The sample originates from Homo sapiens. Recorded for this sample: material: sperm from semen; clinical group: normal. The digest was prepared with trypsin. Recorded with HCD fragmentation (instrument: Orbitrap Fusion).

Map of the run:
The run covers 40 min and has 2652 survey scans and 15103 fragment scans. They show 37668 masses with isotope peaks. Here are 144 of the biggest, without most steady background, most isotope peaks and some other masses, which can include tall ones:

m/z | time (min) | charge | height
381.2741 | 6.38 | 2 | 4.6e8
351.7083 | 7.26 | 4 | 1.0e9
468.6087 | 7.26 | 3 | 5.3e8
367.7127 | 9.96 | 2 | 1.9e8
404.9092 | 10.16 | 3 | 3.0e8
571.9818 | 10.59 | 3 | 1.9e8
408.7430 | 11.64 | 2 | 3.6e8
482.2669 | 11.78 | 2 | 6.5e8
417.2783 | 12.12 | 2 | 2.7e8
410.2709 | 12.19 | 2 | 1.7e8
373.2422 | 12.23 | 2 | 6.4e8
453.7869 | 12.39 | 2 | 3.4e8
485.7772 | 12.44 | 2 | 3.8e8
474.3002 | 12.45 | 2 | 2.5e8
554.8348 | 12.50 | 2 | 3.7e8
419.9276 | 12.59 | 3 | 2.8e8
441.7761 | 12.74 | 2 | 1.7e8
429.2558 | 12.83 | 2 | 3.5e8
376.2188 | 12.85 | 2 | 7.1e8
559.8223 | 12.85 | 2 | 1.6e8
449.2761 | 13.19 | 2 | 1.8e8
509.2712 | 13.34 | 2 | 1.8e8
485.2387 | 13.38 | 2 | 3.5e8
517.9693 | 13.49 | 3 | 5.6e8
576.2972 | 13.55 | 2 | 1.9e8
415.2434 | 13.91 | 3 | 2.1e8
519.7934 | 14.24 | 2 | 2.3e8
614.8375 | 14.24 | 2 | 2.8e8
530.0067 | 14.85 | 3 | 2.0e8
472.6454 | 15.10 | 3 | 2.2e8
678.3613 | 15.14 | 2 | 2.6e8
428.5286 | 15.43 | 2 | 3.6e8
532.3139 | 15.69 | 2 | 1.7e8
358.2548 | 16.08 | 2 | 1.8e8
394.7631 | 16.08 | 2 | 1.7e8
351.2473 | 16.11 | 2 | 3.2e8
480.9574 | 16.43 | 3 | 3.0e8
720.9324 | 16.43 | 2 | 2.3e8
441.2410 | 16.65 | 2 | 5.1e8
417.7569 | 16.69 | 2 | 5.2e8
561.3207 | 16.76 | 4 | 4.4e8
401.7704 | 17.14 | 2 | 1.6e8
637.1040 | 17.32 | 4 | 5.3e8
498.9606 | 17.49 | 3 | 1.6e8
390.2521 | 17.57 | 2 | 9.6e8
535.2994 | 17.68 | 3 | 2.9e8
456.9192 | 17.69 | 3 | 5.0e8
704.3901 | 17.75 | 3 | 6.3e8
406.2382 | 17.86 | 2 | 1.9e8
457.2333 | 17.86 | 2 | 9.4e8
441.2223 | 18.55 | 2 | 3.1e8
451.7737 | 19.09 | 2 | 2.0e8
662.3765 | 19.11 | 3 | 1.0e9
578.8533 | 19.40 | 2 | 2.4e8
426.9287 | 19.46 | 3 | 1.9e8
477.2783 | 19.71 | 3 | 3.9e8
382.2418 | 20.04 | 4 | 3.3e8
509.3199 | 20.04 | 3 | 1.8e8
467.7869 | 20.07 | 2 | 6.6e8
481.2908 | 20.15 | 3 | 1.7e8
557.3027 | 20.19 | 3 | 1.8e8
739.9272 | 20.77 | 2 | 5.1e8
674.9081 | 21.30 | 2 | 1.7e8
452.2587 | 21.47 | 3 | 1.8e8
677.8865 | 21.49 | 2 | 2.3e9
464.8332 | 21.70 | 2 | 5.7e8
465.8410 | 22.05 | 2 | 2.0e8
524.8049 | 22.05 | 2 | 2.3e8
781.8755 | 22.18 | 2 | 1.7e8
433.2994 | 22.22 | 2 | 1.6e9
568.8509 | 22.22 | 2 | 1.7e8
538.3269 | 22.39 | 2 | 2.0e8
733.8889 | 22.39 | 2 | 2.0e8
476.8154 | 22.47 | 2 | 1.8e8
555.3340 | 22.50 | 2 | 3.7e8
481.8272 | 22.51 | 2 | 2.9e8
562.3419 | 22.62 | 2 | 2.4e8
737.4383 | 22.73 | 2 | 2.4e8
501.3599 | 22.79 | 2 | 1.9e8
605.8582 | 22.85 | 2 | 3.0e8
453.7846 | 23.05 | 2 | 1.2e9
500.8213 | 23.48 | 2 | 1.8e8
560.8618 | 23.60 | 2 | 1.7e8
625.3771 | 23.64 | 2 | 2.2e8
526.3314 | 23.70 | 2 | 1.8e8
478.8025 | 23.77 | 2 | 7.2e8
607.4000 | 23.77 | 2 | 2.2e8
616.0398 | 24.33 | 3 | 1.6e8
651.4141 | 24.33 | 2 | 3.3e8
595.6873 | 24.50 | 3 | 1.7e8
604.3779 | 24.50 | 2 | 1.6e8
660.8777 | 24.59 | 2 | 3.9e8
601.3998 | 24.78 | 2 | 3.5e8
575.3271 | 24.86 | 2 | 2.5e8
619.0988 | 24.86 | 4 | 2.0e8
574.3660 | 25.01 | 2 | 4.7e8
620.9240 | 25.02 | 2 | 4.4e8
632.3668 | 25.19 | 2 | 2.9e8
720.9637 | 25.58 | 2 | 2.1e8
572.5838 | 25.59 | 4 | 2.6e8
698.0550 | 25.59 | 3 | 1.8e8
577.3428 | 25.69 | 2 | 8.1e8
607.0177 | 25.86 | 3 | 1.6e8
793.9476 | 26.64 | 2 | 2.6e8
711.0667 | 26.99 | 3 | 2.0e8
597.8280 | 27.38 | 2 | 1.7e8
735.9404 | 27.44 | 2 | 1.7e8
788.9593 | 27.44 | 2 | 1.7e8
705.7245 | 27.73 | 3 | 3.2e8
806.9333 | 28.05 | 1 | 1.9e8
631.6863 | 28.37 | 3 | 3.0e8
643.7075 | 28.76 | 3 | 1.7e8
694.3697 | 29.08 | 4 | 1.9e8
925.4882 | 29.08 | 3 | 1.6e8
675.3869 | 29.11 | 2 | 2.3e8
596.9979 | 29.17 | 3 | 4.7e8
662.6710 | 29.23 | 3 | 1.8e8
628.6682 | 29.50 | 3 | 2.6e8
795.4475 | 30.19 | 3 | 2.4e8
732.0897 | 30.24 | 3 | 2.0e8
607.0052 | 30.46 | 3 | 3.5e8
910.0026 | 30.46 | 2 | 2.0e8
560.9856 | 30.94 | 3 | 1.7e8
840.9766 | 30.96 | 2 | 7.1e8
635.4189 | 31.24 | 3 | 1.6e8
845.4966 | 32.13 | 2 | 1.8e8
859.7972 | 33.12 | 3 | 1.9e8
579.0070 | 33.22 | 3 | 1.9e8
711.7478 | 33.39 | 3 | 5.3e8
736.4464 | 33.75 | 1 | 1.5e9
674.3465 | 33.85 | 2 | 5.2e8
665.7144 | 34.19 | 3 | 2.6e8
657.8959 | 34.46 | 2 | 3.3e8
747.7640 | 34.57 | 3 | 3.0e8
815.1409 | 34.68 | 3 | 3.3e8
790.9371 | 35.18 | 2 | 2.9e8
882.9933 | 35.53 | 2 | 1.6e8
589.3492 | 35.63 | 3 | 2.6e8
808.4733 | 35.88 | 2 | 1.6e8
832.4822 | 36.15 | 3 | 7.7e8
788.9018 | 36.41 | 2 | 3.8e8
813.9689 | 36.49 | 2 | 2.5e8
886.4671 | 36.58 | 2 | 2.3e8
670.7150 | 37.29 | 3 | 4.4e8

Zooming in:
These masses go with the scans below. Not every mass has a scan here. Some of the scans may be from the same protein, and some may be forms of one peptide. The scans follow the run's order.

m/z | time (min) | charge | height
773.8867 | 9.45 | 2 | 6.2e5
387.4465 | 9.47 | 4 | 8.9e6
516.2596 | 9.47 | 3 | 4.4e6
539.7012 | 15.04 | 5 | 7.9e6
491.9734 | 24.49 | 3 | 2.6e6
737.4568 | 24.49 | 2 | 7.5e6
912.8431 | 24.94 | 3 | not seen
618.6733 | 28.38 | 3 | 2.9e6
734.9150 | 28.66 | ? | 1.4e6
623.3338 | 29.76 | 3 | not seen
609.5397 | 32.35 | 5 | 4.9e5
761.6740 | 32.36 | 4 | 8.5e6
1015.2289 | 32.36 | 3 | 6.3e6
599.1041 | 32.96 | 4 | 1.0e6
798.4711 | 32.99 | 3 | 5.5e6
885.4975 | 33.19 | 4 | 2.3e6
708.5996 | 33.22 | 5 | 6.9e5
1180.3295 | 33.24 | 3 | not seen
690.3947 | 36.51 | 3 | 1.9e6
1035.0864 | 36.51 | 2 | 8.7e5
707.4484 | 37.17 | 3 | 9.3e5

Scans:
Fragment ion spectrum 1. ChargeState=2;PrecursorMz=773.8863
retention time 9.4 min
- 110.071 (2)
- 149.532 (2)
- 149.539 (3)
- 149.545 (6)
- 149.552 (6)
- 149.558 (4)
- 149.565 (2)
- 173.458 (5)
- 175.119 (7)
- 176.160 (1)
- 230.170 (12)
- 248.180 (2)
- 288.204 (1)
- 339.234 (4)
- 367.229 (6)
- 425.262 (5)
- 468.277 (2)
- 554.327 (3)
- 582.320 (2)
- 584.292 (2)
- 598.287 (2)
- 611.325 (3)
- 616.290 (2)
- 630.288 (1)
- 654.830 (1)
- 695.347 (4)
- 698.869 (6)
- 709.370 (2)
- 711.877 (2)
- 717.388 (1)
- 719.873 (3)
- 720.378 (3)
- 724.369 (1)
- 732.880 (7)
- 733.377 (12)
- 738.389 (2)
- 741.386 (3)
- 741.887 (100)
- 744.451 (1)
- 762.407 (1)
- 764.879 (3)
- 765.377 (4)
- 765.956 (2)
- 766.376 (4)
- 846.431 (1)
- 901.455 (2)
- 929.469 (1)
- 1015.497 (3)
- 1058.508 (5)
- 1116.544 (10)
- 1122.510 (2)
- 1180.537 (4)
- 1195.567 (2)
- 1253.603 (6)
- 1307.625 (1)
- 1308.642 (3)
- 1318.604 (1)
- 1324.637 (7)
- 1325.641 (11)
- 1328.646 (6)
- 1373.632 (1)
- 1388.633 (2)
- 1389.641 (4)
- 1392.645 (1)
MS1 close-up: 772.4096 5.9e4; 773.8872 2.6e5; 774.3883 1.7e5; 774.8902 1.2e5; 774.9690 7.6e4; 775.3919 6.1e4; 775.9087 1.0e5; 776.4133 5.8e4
Interpreted peaks: y_1 +R = 175.119, y_2 +I = 288.204, y_3 +H = 425.262, y_9 = 1180.537, b_1 +[+229.1629]-H = 367.229, b_2 +T = 468.277, b_3 +N = 582.320, b_5 +YT = 846.431, b_7 +M[+15.9949]E = 1122.510, b_8^2+ +H = 630.288, y_6-CH4SO = 738.389, y_7-CH4SO = 901.455, y_8-CH4SO = 1015.497, y_9-CH4SO = 1116.544, b_6-CH4SO = 929.469, b_7-CH4SO = 1058.508, b_8-CH4SO = 1195.567, a_1 = 339.234, a_3 = 554.327, parent-CH4SO^2+ = 741.887, parent-H2O^2+ = 764.879, parent-NH3^2+ = 765.377, imm(H) = 110.071, whole tag = 230.170
Best hit: [+229.1629]-HTNYTM[+15.9949]EHIR
Estimated confidence: 90%

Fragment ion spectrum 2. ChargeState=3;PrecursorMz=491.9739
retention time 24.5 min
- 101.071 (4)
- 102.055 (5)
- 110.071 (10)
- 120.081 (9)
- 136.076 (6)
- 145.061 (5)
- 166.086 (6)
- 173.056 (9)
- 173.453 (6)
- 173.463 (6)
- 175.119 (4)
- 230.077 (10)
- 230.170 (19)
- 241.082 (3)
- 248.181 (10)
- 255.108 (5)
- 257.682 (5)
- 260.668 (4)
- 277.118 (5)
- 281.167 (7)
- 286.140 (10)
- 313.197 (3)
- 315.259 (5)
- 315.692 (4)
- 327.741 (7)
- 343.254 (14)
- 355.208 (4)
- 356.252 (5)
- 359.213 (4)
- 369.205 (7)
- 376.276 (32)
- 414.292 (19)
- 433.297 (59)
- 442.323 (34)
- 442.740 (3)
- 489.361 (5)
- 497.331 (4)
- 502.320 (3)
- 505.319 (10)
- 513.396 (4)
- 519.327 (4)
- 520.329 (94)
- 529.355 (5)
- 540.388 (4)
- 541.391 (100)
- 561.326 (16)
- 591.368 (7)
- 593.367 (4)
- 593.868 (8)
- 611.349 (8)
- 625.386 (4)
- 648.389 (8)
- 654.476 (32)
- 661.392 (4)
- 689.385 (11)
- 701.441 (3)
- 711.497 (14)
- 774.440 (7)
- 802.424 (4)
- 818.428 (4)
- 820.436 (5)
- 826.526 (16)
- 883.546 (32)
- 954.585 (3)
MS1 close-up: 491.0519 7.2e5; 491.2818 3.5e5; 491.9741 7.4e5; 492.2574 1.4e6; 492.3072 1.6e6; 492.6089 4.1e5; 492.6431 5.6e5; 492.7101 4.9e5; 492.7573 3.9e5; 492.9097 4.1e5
Interpreted peaks: y_1 +K[+229.1629] = 376.276, y_2 +G = 433.297, y_3 +S = 520.329, y_3^2+ = 260.668, y_4 +A = 591.368, y_5 +G = 648.389, y_7 +GD = 820.436, b_1 +[+229.1629]-I = 343.254, b_2 +V = 442.323, b_3 +V = 541.391, b_4 +L = 654.476, b_5 +G = 711.497, b_6 +D = 826.526, b_7 +G = 883.546, b_8 +A = 954.585, y_3-H2O = 502.320, y_5-H2O^2+ = 315.692, y_7-H2O = 802.424, a_1 = 315.259, a_3 = 513.396, int SG = 145.061, int GD = 173.056, int GDG = 230.077, int LGD = 286.140, whole tag = 230.170
Best hit: [+229.1629]-IVVLGDGASGK[+229.1629]
Estimated confidence: 99%

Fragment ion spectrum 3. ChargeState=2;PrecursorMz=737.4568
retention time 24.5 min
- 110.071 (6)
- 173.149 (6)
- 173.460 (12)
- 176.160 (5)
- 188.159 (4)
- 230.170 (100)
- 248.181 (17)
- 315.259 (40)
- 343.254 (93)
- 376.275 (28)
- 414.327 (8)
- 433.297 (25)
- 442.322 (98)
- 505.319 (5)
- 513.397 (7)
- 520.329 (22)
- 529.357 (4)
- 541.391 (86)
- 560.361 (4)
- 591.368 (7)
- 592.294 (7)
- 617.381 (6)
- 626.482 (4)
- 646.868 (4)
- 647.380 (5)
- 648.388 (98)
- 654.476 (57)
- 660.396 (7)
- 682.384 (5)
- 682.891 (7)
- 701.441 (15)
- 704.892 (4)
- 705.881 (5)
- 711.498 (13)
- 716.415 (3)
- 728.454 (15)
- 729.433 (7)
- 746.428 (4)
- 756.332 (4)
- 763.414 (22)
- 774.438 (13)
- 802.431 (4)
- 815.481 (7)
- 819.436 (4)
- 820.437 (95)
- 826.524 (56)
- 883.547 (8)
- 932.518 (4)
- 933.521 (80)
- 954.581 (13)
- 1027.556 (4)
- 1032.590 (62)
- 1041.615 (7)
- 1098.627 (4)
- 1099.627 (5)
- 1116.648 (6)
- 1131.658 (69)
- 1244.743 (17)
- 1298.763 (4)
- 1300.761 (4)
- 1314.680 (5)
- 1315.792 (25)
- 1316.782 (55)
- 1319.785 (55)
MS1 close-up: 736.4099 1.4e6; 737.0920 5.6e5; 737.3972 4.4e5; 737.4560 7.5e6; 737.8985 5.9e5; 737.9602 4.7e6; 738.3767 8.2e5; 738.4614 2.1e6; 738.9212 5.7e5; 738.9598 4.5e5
The same neutral mass as scan 2, at another charge and at about the same time. Shared peaks include that scan's b_7, b_8, y_1, y_2, y_3, y_4, y_5 and y_7.
Interpreted peaks: y_1 +K[+229.1629] = 376.275, y_2 +G = 433.297, y_3 +S = 520.329, y_4 +A = 591.368, y_5 +G = 648.388, y_6 +D = 763.414, y_7 +G = 820.437, y_8 +L = 933.521, y_9 +V = 1032.590, y_10 +V = 1131.658, b_1 +[+229.1629]-I = 343.254, b_2 +V = 442.322, b_3 +V = 541.391, b_4 +L = 654.476, b_5 +G = 711.498, b_6 +D = 826.524, b_7 +G = 883.547, b_8 +A = 954.581, b_9 +S = 1041.615, b_10 +G = 1098.627, y_7-H2O = 802.431, a_1 = 315.259, a_2 = 414.327, a_3 = 513.397, a_4 = 626.482, parent-H2O^2+ = 728.454, whole tag = 230.170, b_10 iso1 = 1099.627
Best hit: [+229.1629]-IVVLGDGASGK[+229.1629]
Estimated confidence: 99%

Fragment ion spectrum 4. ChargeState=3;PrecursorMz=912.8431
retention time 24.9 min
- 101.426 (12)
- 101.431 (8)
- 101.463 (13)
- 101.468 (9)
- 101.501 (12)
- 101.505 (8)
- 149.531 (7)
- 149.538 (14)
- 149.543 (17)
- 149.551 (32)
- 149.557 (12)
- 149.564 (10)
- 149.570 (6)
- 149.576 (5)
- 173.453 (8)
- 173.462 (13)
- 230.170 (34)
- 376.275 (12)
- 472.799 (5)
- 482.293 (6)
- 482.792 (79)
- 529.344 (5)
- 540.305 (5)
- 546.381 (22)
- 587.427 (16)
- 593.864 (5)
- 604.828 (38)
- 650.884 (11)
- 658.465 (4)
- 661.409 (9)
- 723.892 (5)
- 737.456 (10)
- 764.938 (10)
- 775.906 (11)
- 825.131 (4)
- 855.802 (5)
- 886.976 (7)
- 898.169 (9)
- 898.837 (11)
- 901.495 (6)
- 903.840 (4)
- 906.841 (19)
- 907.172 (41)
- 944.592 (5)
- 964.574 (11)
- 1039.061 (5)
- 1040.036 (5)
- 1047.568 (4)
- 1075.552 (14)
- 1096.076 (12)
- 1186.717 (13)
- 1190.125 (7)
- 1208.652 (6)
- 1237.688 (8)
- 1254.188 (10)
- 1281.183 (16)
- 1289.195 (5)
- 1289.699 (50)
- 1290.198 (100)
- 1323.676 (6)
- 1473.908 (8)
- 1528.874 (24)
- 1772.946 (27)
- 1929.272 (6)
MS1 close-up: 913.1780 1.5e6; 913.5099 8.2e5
Interpreted peaks: y_1 +K[+229.1629] = 376.275, y_3 +GL = 546.381, y_4 +D = 661.409, y_6 +FR = 964.574, y_6^2+ = 482.792, y_7^2+ +D = 540.305, y_8 +E = 1208.652, y_8^2+ = 604.828, y_9 +D = 1323.676, y_11^2+ +NI = 775.906, y_16^2+ = 1040.036, y_17^2+ +A = 1075.552, b_1 +[+229.1629]-K[+229.1629] = 587.427, b_2 +A = 658.465, b_5 +GTQ = 944.592, b_5^2+ = 472.799, b_6^2+ +I = 529.344, b_7 +E = 1186.717, b_7^2+ = 593.864, b_8^2+ +N = 650.884, b_10 +ID = 1528.874, b_10^2+ = 764.938, b_12 +ED = 1772.946, b_12^2+ = 886.976, b_15^2+ +FRD = 1096.076, parent-H2O^3+ = 906.841, parent-NH3^3+ = 907.172, whole tag = 230.170
Best hit: [+229.1629]-K[+229.1629]AGTQIENIDEDFRDGLK[+229.1629]
Estimated confidence: 99%

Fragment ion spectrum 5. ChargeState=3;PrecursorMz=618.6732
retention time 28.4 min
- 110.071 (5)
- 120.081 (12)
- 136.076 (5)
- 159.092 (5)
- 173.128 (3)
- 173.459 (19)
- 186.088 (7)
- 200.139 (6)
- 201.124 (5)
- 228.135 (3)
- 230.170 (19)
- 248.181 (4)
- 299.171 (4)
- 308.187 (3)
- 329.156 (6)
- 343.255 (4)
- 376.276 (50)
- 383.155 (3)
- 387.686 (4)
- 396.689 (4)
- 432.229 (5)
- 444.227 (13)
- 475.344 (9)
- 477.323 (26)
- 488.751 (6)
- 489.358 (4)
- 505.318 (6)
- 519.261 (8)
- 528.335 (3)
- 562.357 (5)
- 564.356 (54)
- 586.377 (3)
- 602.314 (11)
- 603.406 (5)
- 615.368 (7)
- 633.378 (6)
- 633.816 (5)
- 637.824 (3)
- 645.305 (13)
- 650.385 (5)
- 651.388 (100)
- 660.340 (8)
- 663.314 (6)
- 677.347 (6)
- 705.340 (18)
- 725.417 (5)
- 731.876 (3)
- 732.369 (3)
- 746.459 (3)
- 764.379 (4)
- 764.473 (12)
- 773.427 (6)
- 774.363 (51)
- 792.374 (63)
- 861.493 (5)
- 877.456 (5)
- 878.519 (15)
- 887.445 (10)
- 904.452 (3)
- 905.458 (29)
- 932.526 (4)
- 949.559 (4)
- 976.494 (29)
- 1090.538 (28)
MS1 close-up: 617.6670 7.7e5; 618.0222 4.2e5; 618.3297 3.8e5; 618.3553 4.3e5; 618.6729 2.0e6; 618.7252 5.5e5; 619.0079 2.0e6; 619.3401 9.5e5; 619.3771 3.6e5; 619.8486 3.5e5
Interpreted peaks: y_1 +K[+229.1629] = 376.276, y_2 +T = 477.323, y_3 +S = 564.356, y_4 +S = 651.388, y_5 +L = 764.473, y_6 +N = 878.519, y_7 +A = 949.559, b_2 +[+229.1629]-SD = 432.229, b_3 +S = 519.261, b_4 +W = 705.340, b_5 +S = 792.374, b_6 +L = 905.458, b_7 +A = 976.494, b_8 +N = 1090.538, y_4-H2O = 633.378, y_5-H2O = 746.459, y_6-NH3 = 861.493, y_7-NH3 = 932.526, b_5-H2O = 774.363, b_6-H2O = 887.445, a_4 = 677.347, a_5 = 764.379, int SL-CO = 173.128, int AN = 186.088, int NL-CO = 200.139, int SL = 201.124, int NL = 228.135, int LAN = 299.171, imm(W) = 159.092, whole tag = 230.170
Best hit: [+229.1629]-SDSWSLANLSSTK[+229.1629]
Estimated confidence: 99%

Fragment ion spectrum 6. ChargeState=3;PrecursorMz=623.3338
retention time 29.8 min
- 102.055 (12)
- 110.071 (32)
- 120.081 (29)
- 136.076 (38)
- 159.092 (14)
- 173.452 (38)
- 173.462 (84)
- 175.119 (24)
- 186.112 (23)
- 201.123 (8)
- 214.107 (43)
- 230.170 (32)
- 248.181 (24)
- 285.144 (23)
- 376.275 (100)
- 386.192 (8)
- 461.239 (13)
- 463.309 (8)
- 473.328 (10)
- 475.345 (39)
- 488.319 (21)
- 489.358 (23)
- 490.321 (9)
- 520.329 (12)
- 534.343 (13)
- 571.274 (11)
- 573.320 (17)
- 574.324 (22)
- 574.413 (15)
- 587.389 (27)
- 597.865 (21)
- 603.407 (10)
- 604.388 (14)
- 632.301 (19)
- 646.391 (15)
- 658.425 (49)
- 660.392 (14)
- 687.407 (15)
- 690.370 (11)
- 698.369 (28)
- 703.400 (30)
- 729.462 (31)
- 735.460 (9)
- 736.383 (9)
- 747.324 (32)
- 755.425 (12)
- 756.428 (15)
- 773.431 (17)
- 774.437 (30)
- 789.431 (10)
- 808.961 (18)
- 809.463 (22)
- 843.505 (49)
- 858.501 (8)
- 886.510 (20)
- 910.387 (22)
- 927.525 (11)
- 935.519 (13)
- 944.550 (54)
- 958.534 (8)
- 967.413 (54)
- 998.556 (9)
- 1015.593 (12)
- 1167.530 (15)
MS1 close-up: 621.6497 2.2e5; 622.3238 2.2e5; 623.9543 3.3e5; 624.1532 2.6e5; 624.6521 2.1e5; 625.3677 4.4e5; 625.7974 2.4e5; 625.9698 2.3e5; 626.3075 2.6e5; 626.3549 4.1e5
Interpreted peaks: nothing assigned
Best hit: unknown

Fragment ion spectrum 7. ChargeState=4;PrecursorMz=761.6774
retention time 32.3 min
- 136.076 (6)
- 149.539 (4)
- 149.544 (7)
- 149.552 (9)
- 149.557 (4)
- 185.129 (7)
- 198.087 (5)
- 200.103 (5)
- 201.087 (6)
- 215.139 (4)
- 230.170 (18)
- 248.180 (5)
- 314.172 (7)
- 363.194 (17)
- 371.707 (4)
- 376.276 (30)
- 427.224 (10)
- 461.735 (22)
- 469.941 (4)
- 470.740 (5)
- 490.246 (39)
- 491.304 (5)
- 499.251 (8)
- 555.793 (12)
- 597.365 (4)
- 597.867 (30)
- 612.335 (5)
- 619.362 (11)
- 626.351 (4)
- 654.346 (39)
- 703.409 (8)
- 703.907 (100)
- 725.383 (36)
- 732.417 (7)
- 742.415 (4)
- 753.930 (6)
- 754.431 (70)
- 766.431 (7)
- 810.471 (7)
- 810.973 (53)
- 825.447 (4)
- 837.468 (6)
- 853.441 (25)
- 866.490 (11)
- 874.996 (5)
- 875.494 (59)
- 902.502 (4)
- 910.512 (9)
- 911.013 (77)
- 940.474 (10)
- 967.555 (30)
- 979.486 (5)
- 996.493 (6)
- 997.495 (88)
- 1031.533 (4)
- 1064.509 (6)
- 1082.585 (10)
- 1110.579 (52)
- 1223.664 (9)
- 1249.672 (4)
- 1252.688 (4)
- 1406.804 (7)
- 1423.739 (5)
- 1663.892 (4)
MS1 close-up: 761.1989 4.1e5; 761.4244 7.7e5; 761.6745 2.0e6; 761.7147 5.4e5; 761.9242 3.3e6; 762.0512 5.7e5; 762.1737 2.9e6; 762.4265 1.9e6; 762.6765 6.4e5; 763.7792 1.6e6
Interpreted peaks: y_1 +K[+229.1629] = 376.276, y_2 +D = 491.304, y_3 +Q = 619.362, y_4 +F = 766.431, y_5 +A = 837.468, y_6^2+ +K[+229.1629] = 597.867, y_8 +PD = 1406.804, y_8^2+ = 703.907, y_9^2+ +T = 754.431, y_10^2+ +I = 810.973, y_11^2+ +E = 875.494, y_12^2+ +A = 911.013, y_13^2+ +L = 967.555, b_4 = 654.346, b_5 +A = 725.383, b_6 +Q = 853.441, b_7 +S = 940.474, b_8 +G = 997.495, b_9 +L = 1110.579, b_10 +L = 1223.664, b_12 +AE = 1423.739, y_11-H2O^2+ = 866.490, y_12-NH3^2+ = 902.502, b_8-H2O = 979.486, a_4 = 626.351, a_6 = 825.447, a_9 = 1082.585, int LA = 185.129, int AQ = 200.103, int AE = 201.087, int IT = 215.139, int LAE = 314.172, imm(Y) = 136.076, whole tag = 230.170
Best hit: [+229.1629]-FGGYAQSGLLAEITPDK[+229.1629]AFQDK[+229.1629]
Estimated confidence: 99%

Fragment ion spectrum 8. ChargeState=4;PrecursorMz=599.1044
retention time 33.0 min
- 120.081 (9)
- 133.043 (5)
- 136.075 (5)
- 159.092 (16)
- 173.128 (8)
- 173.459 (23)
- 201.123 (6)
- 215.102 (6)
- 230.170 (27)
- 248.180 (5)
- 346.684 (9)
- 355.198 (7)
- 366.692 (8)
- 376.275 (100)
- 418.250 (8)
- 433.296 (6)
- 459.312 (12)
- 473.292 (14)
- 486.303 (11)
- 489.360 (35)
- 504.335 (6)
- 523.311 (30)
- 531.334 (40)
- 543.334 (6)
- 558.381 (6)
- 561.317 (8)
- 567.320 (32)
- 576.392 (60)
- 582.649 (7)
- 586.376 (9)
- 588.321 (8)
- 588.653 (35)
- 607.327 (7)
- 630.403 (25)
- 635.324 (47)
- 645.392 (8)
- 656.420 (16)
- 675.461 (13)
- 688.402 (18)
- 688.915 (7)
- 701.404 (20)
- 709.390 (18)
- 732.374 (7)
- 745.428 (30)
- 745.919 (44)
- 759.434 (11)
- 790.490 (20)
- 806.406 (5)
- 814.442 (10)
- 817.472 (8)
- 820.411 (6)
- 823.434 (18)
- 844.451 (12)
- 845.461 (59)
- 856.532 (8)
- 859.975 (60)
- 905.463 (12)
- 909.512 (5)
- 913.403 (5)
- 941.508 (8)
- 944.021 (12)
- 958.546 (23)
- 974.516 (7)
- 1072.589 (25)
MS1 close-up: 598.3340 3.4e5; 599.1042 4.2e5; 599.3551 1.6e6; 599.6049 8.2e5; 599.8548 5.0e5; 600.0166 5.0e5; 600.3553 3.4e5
Interpreted peaks: y_1 +K[+229.1629] = 376.275, y_2 +I = 489.360, y_3 +S = 576.392, y_4 +V = 675.461, y_5 +D = 790.490, b_2 +[+229.1629]-ST = 418.250, b_3 +I = 531.334, b_4 +V = 630.403, b_5 +D = 745.428, b_6 +C[+57.0215] = 905.463, b_8^2+ +LK[+229.1629] = 688.402, b_9^2+ +D = 745.919, b_11^2+ +LD = 859.975, b_12^2+ +V = 909.512, y_3-H2O = 558.381, b_13-H2O^2+ = 944.021, int SI-CO = 173.128, int SI = 201.123, int VD = 215.102, int K[+229.1629]D = 473.292, int LK[+229.1629]D = 586.376, int K[+229.1629]DLD = 701.404, imm(C(cam)) = 133.043, whole tag = 230.170
Best hit: [+229.1629]-STIVDC[+57.0215]LK[+229.1629]DLDVSIK[+229.1629]
Estimated confidence: 99%

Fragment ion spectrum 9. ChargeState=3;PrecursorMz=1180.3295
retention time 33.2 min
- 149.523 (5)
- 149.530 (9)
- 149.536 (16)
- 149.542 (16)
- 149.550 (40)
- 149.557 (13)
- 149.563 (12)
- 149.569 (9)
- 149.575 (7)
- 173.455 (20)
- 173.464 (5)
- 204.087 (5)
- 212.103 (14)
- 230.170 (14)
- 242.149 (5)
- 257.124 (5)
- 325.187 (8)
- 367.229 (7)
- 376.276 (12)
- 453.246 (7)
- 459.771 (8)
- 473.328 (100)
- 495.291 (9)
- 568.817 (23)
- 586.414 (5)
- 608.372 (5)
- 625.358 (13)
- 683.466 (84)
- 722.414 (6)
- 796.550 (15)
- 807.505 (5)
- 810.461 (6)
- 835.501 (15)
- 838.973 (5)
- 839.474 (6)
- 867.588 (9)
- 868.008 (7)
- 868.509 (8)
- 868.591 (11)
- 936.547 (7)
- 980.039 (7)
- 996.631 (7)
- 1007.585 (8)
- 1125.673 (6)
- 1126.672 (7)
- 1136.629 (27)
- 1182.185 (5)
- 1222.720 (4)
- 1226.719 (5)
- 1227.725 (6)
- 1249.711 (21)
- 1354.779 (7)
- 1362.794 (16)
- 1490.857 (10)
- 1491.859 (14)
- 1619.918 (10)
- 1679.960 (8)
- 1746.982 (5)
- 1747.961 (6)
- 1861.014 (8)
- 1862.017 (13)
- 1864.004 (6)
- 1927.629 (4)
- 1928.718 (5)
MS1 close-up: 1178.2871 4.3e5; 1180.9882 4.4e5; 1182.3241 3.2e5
Interpreted peaks: y_1 +K[+229.1629] = 376.276, y_2 +P = 473.328, y_3 +L = 586.414, y_4 +P = 683.466, y_5 +L = 796.550, y_6 +A = 867.588, y_7 +E = 996.631, y_8 +E = 1125.673, y_9 +T = 1226.719, y_10 +Q = 1354.779, b_1 +[+229.1629]-H = 367.229, b_4 +GLA = 608.372, b_5 +N = 722.414, b_6 +L = 835.501, b_7 +T = 936.547, b_8 +A = 1007.585, b_9 +E = 1136.629, b_9^2+ = 568.817, b_10 +L = 1249.711, b_10^2+ = 625.358, b_11 +L = 1362.794, b_12 +Q = 1490.857, b_15 +QGA = 1746.982, b_16 +N = 1861.014, b_7-H2O^2+ = 459.771, b_8-H2O^2+ = 495.291, a_6 = 807.505, int NP = 212.103, int LQ = 242.149, int QQ = 257.124, int PNL = 325.187, int PNLQ = 453.246, whole tag = 230.170, y_8 iso1 = 1126.672, y_9 iso1 = 1227.725, b_12 iso1 = 1491.859, b_16 iso1 = 1862.017
Best hit: [+229.1629]-HGLANLTAELLQQGANPNLQTEEALPLPK[+229.1629]
Estimated confidence: 99%

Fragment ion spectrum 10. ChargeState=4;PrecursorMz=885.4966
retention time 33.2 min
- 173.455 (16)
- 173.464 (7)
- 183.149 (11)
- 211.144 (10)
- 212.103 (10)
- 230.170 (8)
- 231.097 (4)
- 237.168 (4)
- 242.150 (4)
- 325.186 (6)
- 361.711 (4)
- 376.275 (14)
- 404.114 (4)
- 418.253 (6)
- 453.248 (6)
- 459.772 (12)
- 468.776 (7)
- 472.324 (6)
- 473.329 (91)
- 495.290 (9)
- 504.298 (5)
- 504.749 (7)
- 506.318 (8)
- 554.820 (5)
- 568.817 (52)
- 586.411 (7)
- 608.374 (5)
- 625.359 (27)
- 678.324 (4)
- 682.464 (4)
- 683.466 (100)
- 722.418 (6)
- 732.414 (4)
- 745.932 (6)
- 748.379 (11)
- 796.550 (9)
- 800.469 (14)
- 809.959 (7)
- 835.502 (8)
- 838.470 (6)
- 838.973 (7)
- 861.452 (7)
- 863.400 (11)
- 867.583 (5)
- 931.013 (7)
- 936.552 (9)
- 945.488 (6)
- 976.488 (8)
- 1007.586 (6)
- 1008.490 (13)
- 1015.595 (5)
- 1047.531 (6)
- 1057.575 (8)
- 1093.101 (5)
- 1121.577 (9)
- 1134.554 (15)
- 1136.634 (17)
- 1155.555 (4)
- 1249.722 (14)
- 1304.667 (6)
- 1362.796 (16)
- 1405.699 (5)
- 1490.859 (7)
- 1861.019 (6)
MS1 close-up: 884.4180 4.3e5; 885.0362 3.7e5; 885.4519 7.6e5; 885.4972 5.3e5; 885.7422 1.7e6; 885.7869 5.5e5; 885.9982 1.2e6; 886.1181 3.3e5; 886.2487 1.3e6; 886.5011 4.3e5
Same neutral mass as scan 9, in a different charge state and at about the same time. Shared peaks include scan 9's b_12, b_16, y_1, y_2, y_3, y_4, y_5 and y_6.
Interpreted peaks: y_1 +K[+229.1629] = 376.275, y_2 +P = 473.329, y_2^2+ = 237.168, y_3 +L = 586.411, y_4 +P = 683.466, y_5 +L = 796.550, y_6 +A = 867.583, b_4 = 608.374, b_5 +N = 722.418, b_5^2+ = 361.711, b_6 +L = 835.502, b_6^2+ = 418.253, b_7 +T = 936.552, b_7^2+ = 468.776, b_8 +A = 1007.586, b_8^2+ = 504.298, b_9 +E = 1136.634, b_9^2+ = 568.817, b_10 +L = 1249.722, b_10^2+ = 625.359, b_11 +L = 1362.796, b_12 +Q = 1490.859, b_12^2+ = 745.932, b_13^2+ +Q = 809.959, b_14^2+ +G = 838.470, b_16 +AN = 1861.019, b_16^2+ = 931.013, b_19^2+ +PNL = 1093.101, y_8-NH3^2+ = 554.820, b_7-H2O^2+ = 459.772, b_8-H2O^2+ = 495.290, int LP-CO = 183.149, int LP = 211.144, int NP = 212.103, int TE = 231.097, int LQ = 242.150, int PNL = 325.186, int PNLQ = 453.248, whole tag = 230.170, b_14^2+ iso1 = 838.973
Best hit: [+229.1629]-HGLANLTAELLQQGANPNLQTEEALPLPK[+229.1629]
Estimated confidence: 99%

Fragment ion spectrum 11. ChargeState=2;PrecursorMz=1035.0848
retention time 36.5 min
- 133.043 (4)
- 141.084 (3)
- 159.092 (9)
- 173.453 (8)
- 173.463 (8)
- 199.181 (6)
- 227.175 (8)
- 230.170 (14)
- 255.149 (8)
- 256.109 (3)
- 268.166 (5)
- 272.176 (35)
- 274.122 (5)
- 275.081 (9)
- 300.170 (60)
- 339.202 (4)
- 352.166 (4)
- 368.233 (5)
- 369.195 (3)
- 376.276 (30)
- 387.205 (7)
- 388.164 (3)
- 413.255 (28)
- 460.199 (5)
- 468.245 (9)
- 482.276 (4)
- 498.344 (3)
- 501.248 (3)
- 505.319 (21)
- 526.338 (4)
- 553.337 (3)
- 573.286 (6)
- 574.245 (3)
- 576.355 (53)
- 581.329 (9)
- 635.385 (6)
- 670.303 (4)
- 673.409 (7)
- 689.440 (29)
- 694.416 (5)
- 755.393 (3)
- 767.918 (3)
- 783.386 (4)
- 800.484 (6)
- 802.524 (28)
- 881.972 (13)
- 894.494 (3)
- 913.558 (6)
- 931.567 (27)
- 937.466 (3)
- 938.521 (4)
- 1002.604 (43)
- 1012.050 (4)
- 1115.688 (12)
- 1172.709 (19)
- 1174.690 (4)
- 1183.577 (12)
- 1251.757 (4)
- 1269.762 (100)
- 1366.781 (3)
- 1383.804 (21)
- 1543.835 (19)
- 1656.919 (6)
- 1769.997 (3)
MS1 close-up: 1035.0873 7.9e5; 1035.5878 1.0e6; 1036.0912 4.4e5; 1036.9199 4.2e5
Interpreted peaks: y_1 +K[+229.1629] = 376.276, y_2 +E = 505.319, y_3 +A = 576.355, y_4 +I = 689.440, y_5 +L = 802.524, y_6 +E = 931.567, y_7 +A = 1002.604, y_8 +L = 1115.688, y_9 +G = 1172.709, y_10 +P = 1269.762, y_10^2+ = 635.385, y_11 +N = 1383.804, y_12 +C[+57.0215] = 1543.835, y_13 +L = 1656.919, y_14 +L = 1769.997, b_2 +WL = 300.170, b_3 +L = 413.255, b_4 +L = 526.338, y_6-H2O = 913.558, y_10-H2O = 1251.757, y_11-NH3 = 1366.781, b_6-NH3 = 783.386, b_8-NH3 = 937.466, a_2 = 272.176, a_4 = 498.344, int LL-CO = 199.181, int LL = 227.175, int PGL = 268.166, int LC[+57.0215] = 274.122, int C[+57.0215]N = 275.081, int PGLA = 339.202, int LLC[+57.0215] = 387.205, int LC[+57.0215]N = 388.164, int PGLAE = 468.245, int LLC[+57.0215]N = 501.248, int PGLAEL = 581.329, imm(C(cam)) = 133.043, imm(W) = 159.092, whole tag = 230.170
Best hit: WLLLC[+57.0215]NPGLAELIAEK[+229.1629]
Estimated confidence: 99%

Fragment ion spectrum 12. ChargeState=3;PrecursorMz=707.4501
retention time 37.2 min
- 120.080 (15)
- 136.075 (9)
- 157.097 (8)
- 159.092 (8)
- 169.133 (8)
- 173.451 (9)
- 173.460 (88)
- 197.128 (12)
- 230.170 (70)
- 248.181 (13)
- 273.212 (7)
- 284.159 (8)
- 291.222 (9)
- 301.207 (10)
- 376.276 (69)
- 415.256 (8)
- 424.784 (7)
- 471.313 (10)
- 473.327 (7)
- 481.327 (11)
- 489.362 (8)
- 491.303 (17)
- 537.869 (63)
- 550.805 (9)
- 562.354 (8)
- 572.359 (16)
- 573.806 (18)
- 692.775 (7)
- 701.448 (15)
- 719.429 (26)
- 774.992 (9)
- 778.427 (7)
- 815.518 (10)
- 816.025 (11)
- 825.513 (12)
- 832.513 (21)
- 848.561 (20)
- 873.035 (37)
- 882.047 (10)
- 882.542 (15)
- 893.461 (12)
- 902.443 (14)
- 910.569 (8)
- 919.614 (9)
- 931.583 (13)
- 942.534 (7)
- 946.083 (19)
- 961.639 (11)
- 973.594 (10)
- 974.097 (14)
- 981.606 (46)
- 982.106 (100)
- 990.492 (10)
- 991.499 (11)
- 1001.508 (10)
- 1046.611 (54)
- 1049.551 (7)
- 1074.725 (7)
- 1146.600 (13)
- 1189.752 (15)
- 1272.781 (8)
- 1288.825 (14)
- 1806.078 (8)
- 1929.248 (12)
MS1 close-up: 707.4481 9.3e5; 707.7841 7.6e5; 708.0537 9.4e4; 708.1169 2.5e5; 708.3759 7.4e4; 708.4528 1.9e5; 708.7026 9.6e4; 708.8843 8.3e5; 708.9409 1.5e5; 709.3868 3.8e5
Interpreted peaks: y_1 +K[+229.1629] = 376.276, y_2 +N[+0.9840] = 491.303, y_3 +K[+229.1629] = 848.561, y_3^2+ = 424.784, y_4 +I = 961.639, y_4^2+ = 481.327, y_5 +L = 1074.725, y_5^2+ = 537.869, y_6 +D = 1189.752, y_7 +V = 1288.825, y_9^2+ +FL = 774.992, y_10^2+ +T = 825.513, y_12^2+ +GL = 910.569, b_1 +[+229.1629]-A = 301.207, b_3 +GL = 471.313, b_4 +T = 572.359, b_5 +F = 719.429, b_6 +L = 832.513, b_7 +V = 931.583, b_8 +D = 1046.611, b_10 +LI = 1272.781, b_11^2+ +K[+229.1629] = 815.518, b_12^2+ +N[+0.9840] = 873.035, a_1 = 273.212, imm(F) = 120.080, whole tag = 230.170, b_11^2+ iso1 = 816.025
Best hit: [+229.1629]-AGLTFLVDLIK[+229.1629]N[+0.9840]K[+229.1629]
Estimated confidence: 99%

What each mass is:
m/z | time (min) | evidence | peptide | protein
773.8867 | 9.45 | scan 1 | [+229.1629]-HTNYTM[+15.9949]EHIR | ACTN4 (or a close relative)
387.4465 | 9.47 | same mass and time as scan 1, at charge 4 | [+229.1629]-HTNYTM[+15.9949]EHIR | ACTN4 (or a close relative)
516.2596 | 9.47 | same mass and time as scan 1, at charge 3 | [+229.1629]-HTNYTM[+15.9949]EHIR | ACTN4 (or a close relative)
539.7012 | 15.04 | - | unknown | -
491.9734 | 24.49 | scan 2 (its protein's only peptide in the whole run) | [+229.1629]-IVVLGDGASGK[+229.1629] | RAB28 (rests on one peptide)
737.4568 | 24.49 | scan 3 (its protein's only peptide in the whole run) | [+229.1629]-IVVLGDGASGK[+229.1629] | RAB28 (rests on one peptide)
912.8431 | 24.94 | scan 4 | [+229.1629]-K[+229.1629]AGTQIENIDEDFRDGLK[+229.1629] | ACTN4
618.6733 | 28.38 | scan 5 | [+229.1629]-SDSWSLANLSSTK[+229.1629] | ANKFY1
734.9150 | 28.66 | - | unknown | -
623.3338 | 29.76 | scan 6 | unknown | -
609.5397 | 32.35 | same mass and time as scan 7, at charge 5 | [+229.1629]-FGGYAQSGLLAEITPDK[+229.1629]AFQDK[+229.1629] | malE
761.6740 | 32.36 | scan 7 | [+229.1629]-FGGYAQSGLLAEITPDK[+229.1629]AFQDK[+229.1629] | malE
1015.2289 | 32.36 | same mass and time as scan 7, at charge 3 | [+229.1629]-FGGYAQSGLLAEITPDK[+229.1629]AFQDK[+229.1629] | malE
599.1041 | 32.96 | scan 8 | [+229.1629]-STIVDC[+57.0215]LK[+229.1629]DLDVSIK[+229.1629] | AP1G1
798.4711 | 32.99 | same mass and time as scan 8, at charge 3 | [+229.1629]-STIVDC[+57.0215]LK[+229.1629]DLDVSIK[+229.1629] | AP1G1
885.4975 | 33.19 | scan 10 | [+229.1629]-HGLANLTAELLQQGANPNLQTEEALPLPK[+229.1629] | ANKFY1
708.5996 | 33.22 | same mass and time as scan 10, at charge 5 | [+229.1629]-HGLANLTAELLQQGANPNLQTEEALPLPK[+229.1629] | ANKFY1
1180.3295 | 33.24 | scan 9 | [+229.1629]-HGLANLTAELLQQGANPNLQTEEALPLPK[+229.1629] | ANKFY1
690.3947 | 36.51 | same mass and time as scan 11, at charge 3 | WLLLC[+57.0215]NPGLAELIAEK[+229.1629] | PYGL
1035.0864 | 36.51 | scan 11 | WLLLC[+57.0215]NPGLAELIAEK[+229.1629] | PYGL
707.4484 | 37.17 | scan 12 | [+229.1629]-AGLTFLVDLIK[+229.1629]N[+0.9840]K[+229.1629] | malE

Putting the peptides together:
- Scans 1 and 4: 2 peptides of Alpha-actinin-4 (ACTN4, O43707). These scans cover residues 66-83 and 724-733 of its 911 residues. 1 of the peptides could also come from a close relative.
- Scans 5, 9 and 10: 2 peptides of Rabankyrin-5 (ANKFY1, Q9P2R3). These scans cover residues 90-102 and 501-529 of its 1169 residues.
- Scans 7 and 12: 2 peptides of Maltose/maltodextrin-binding periplasmic protein (malE, P0AEX9, Escherichia coli). These scans cover residues 93-114 and 216-228 of its 396 residues.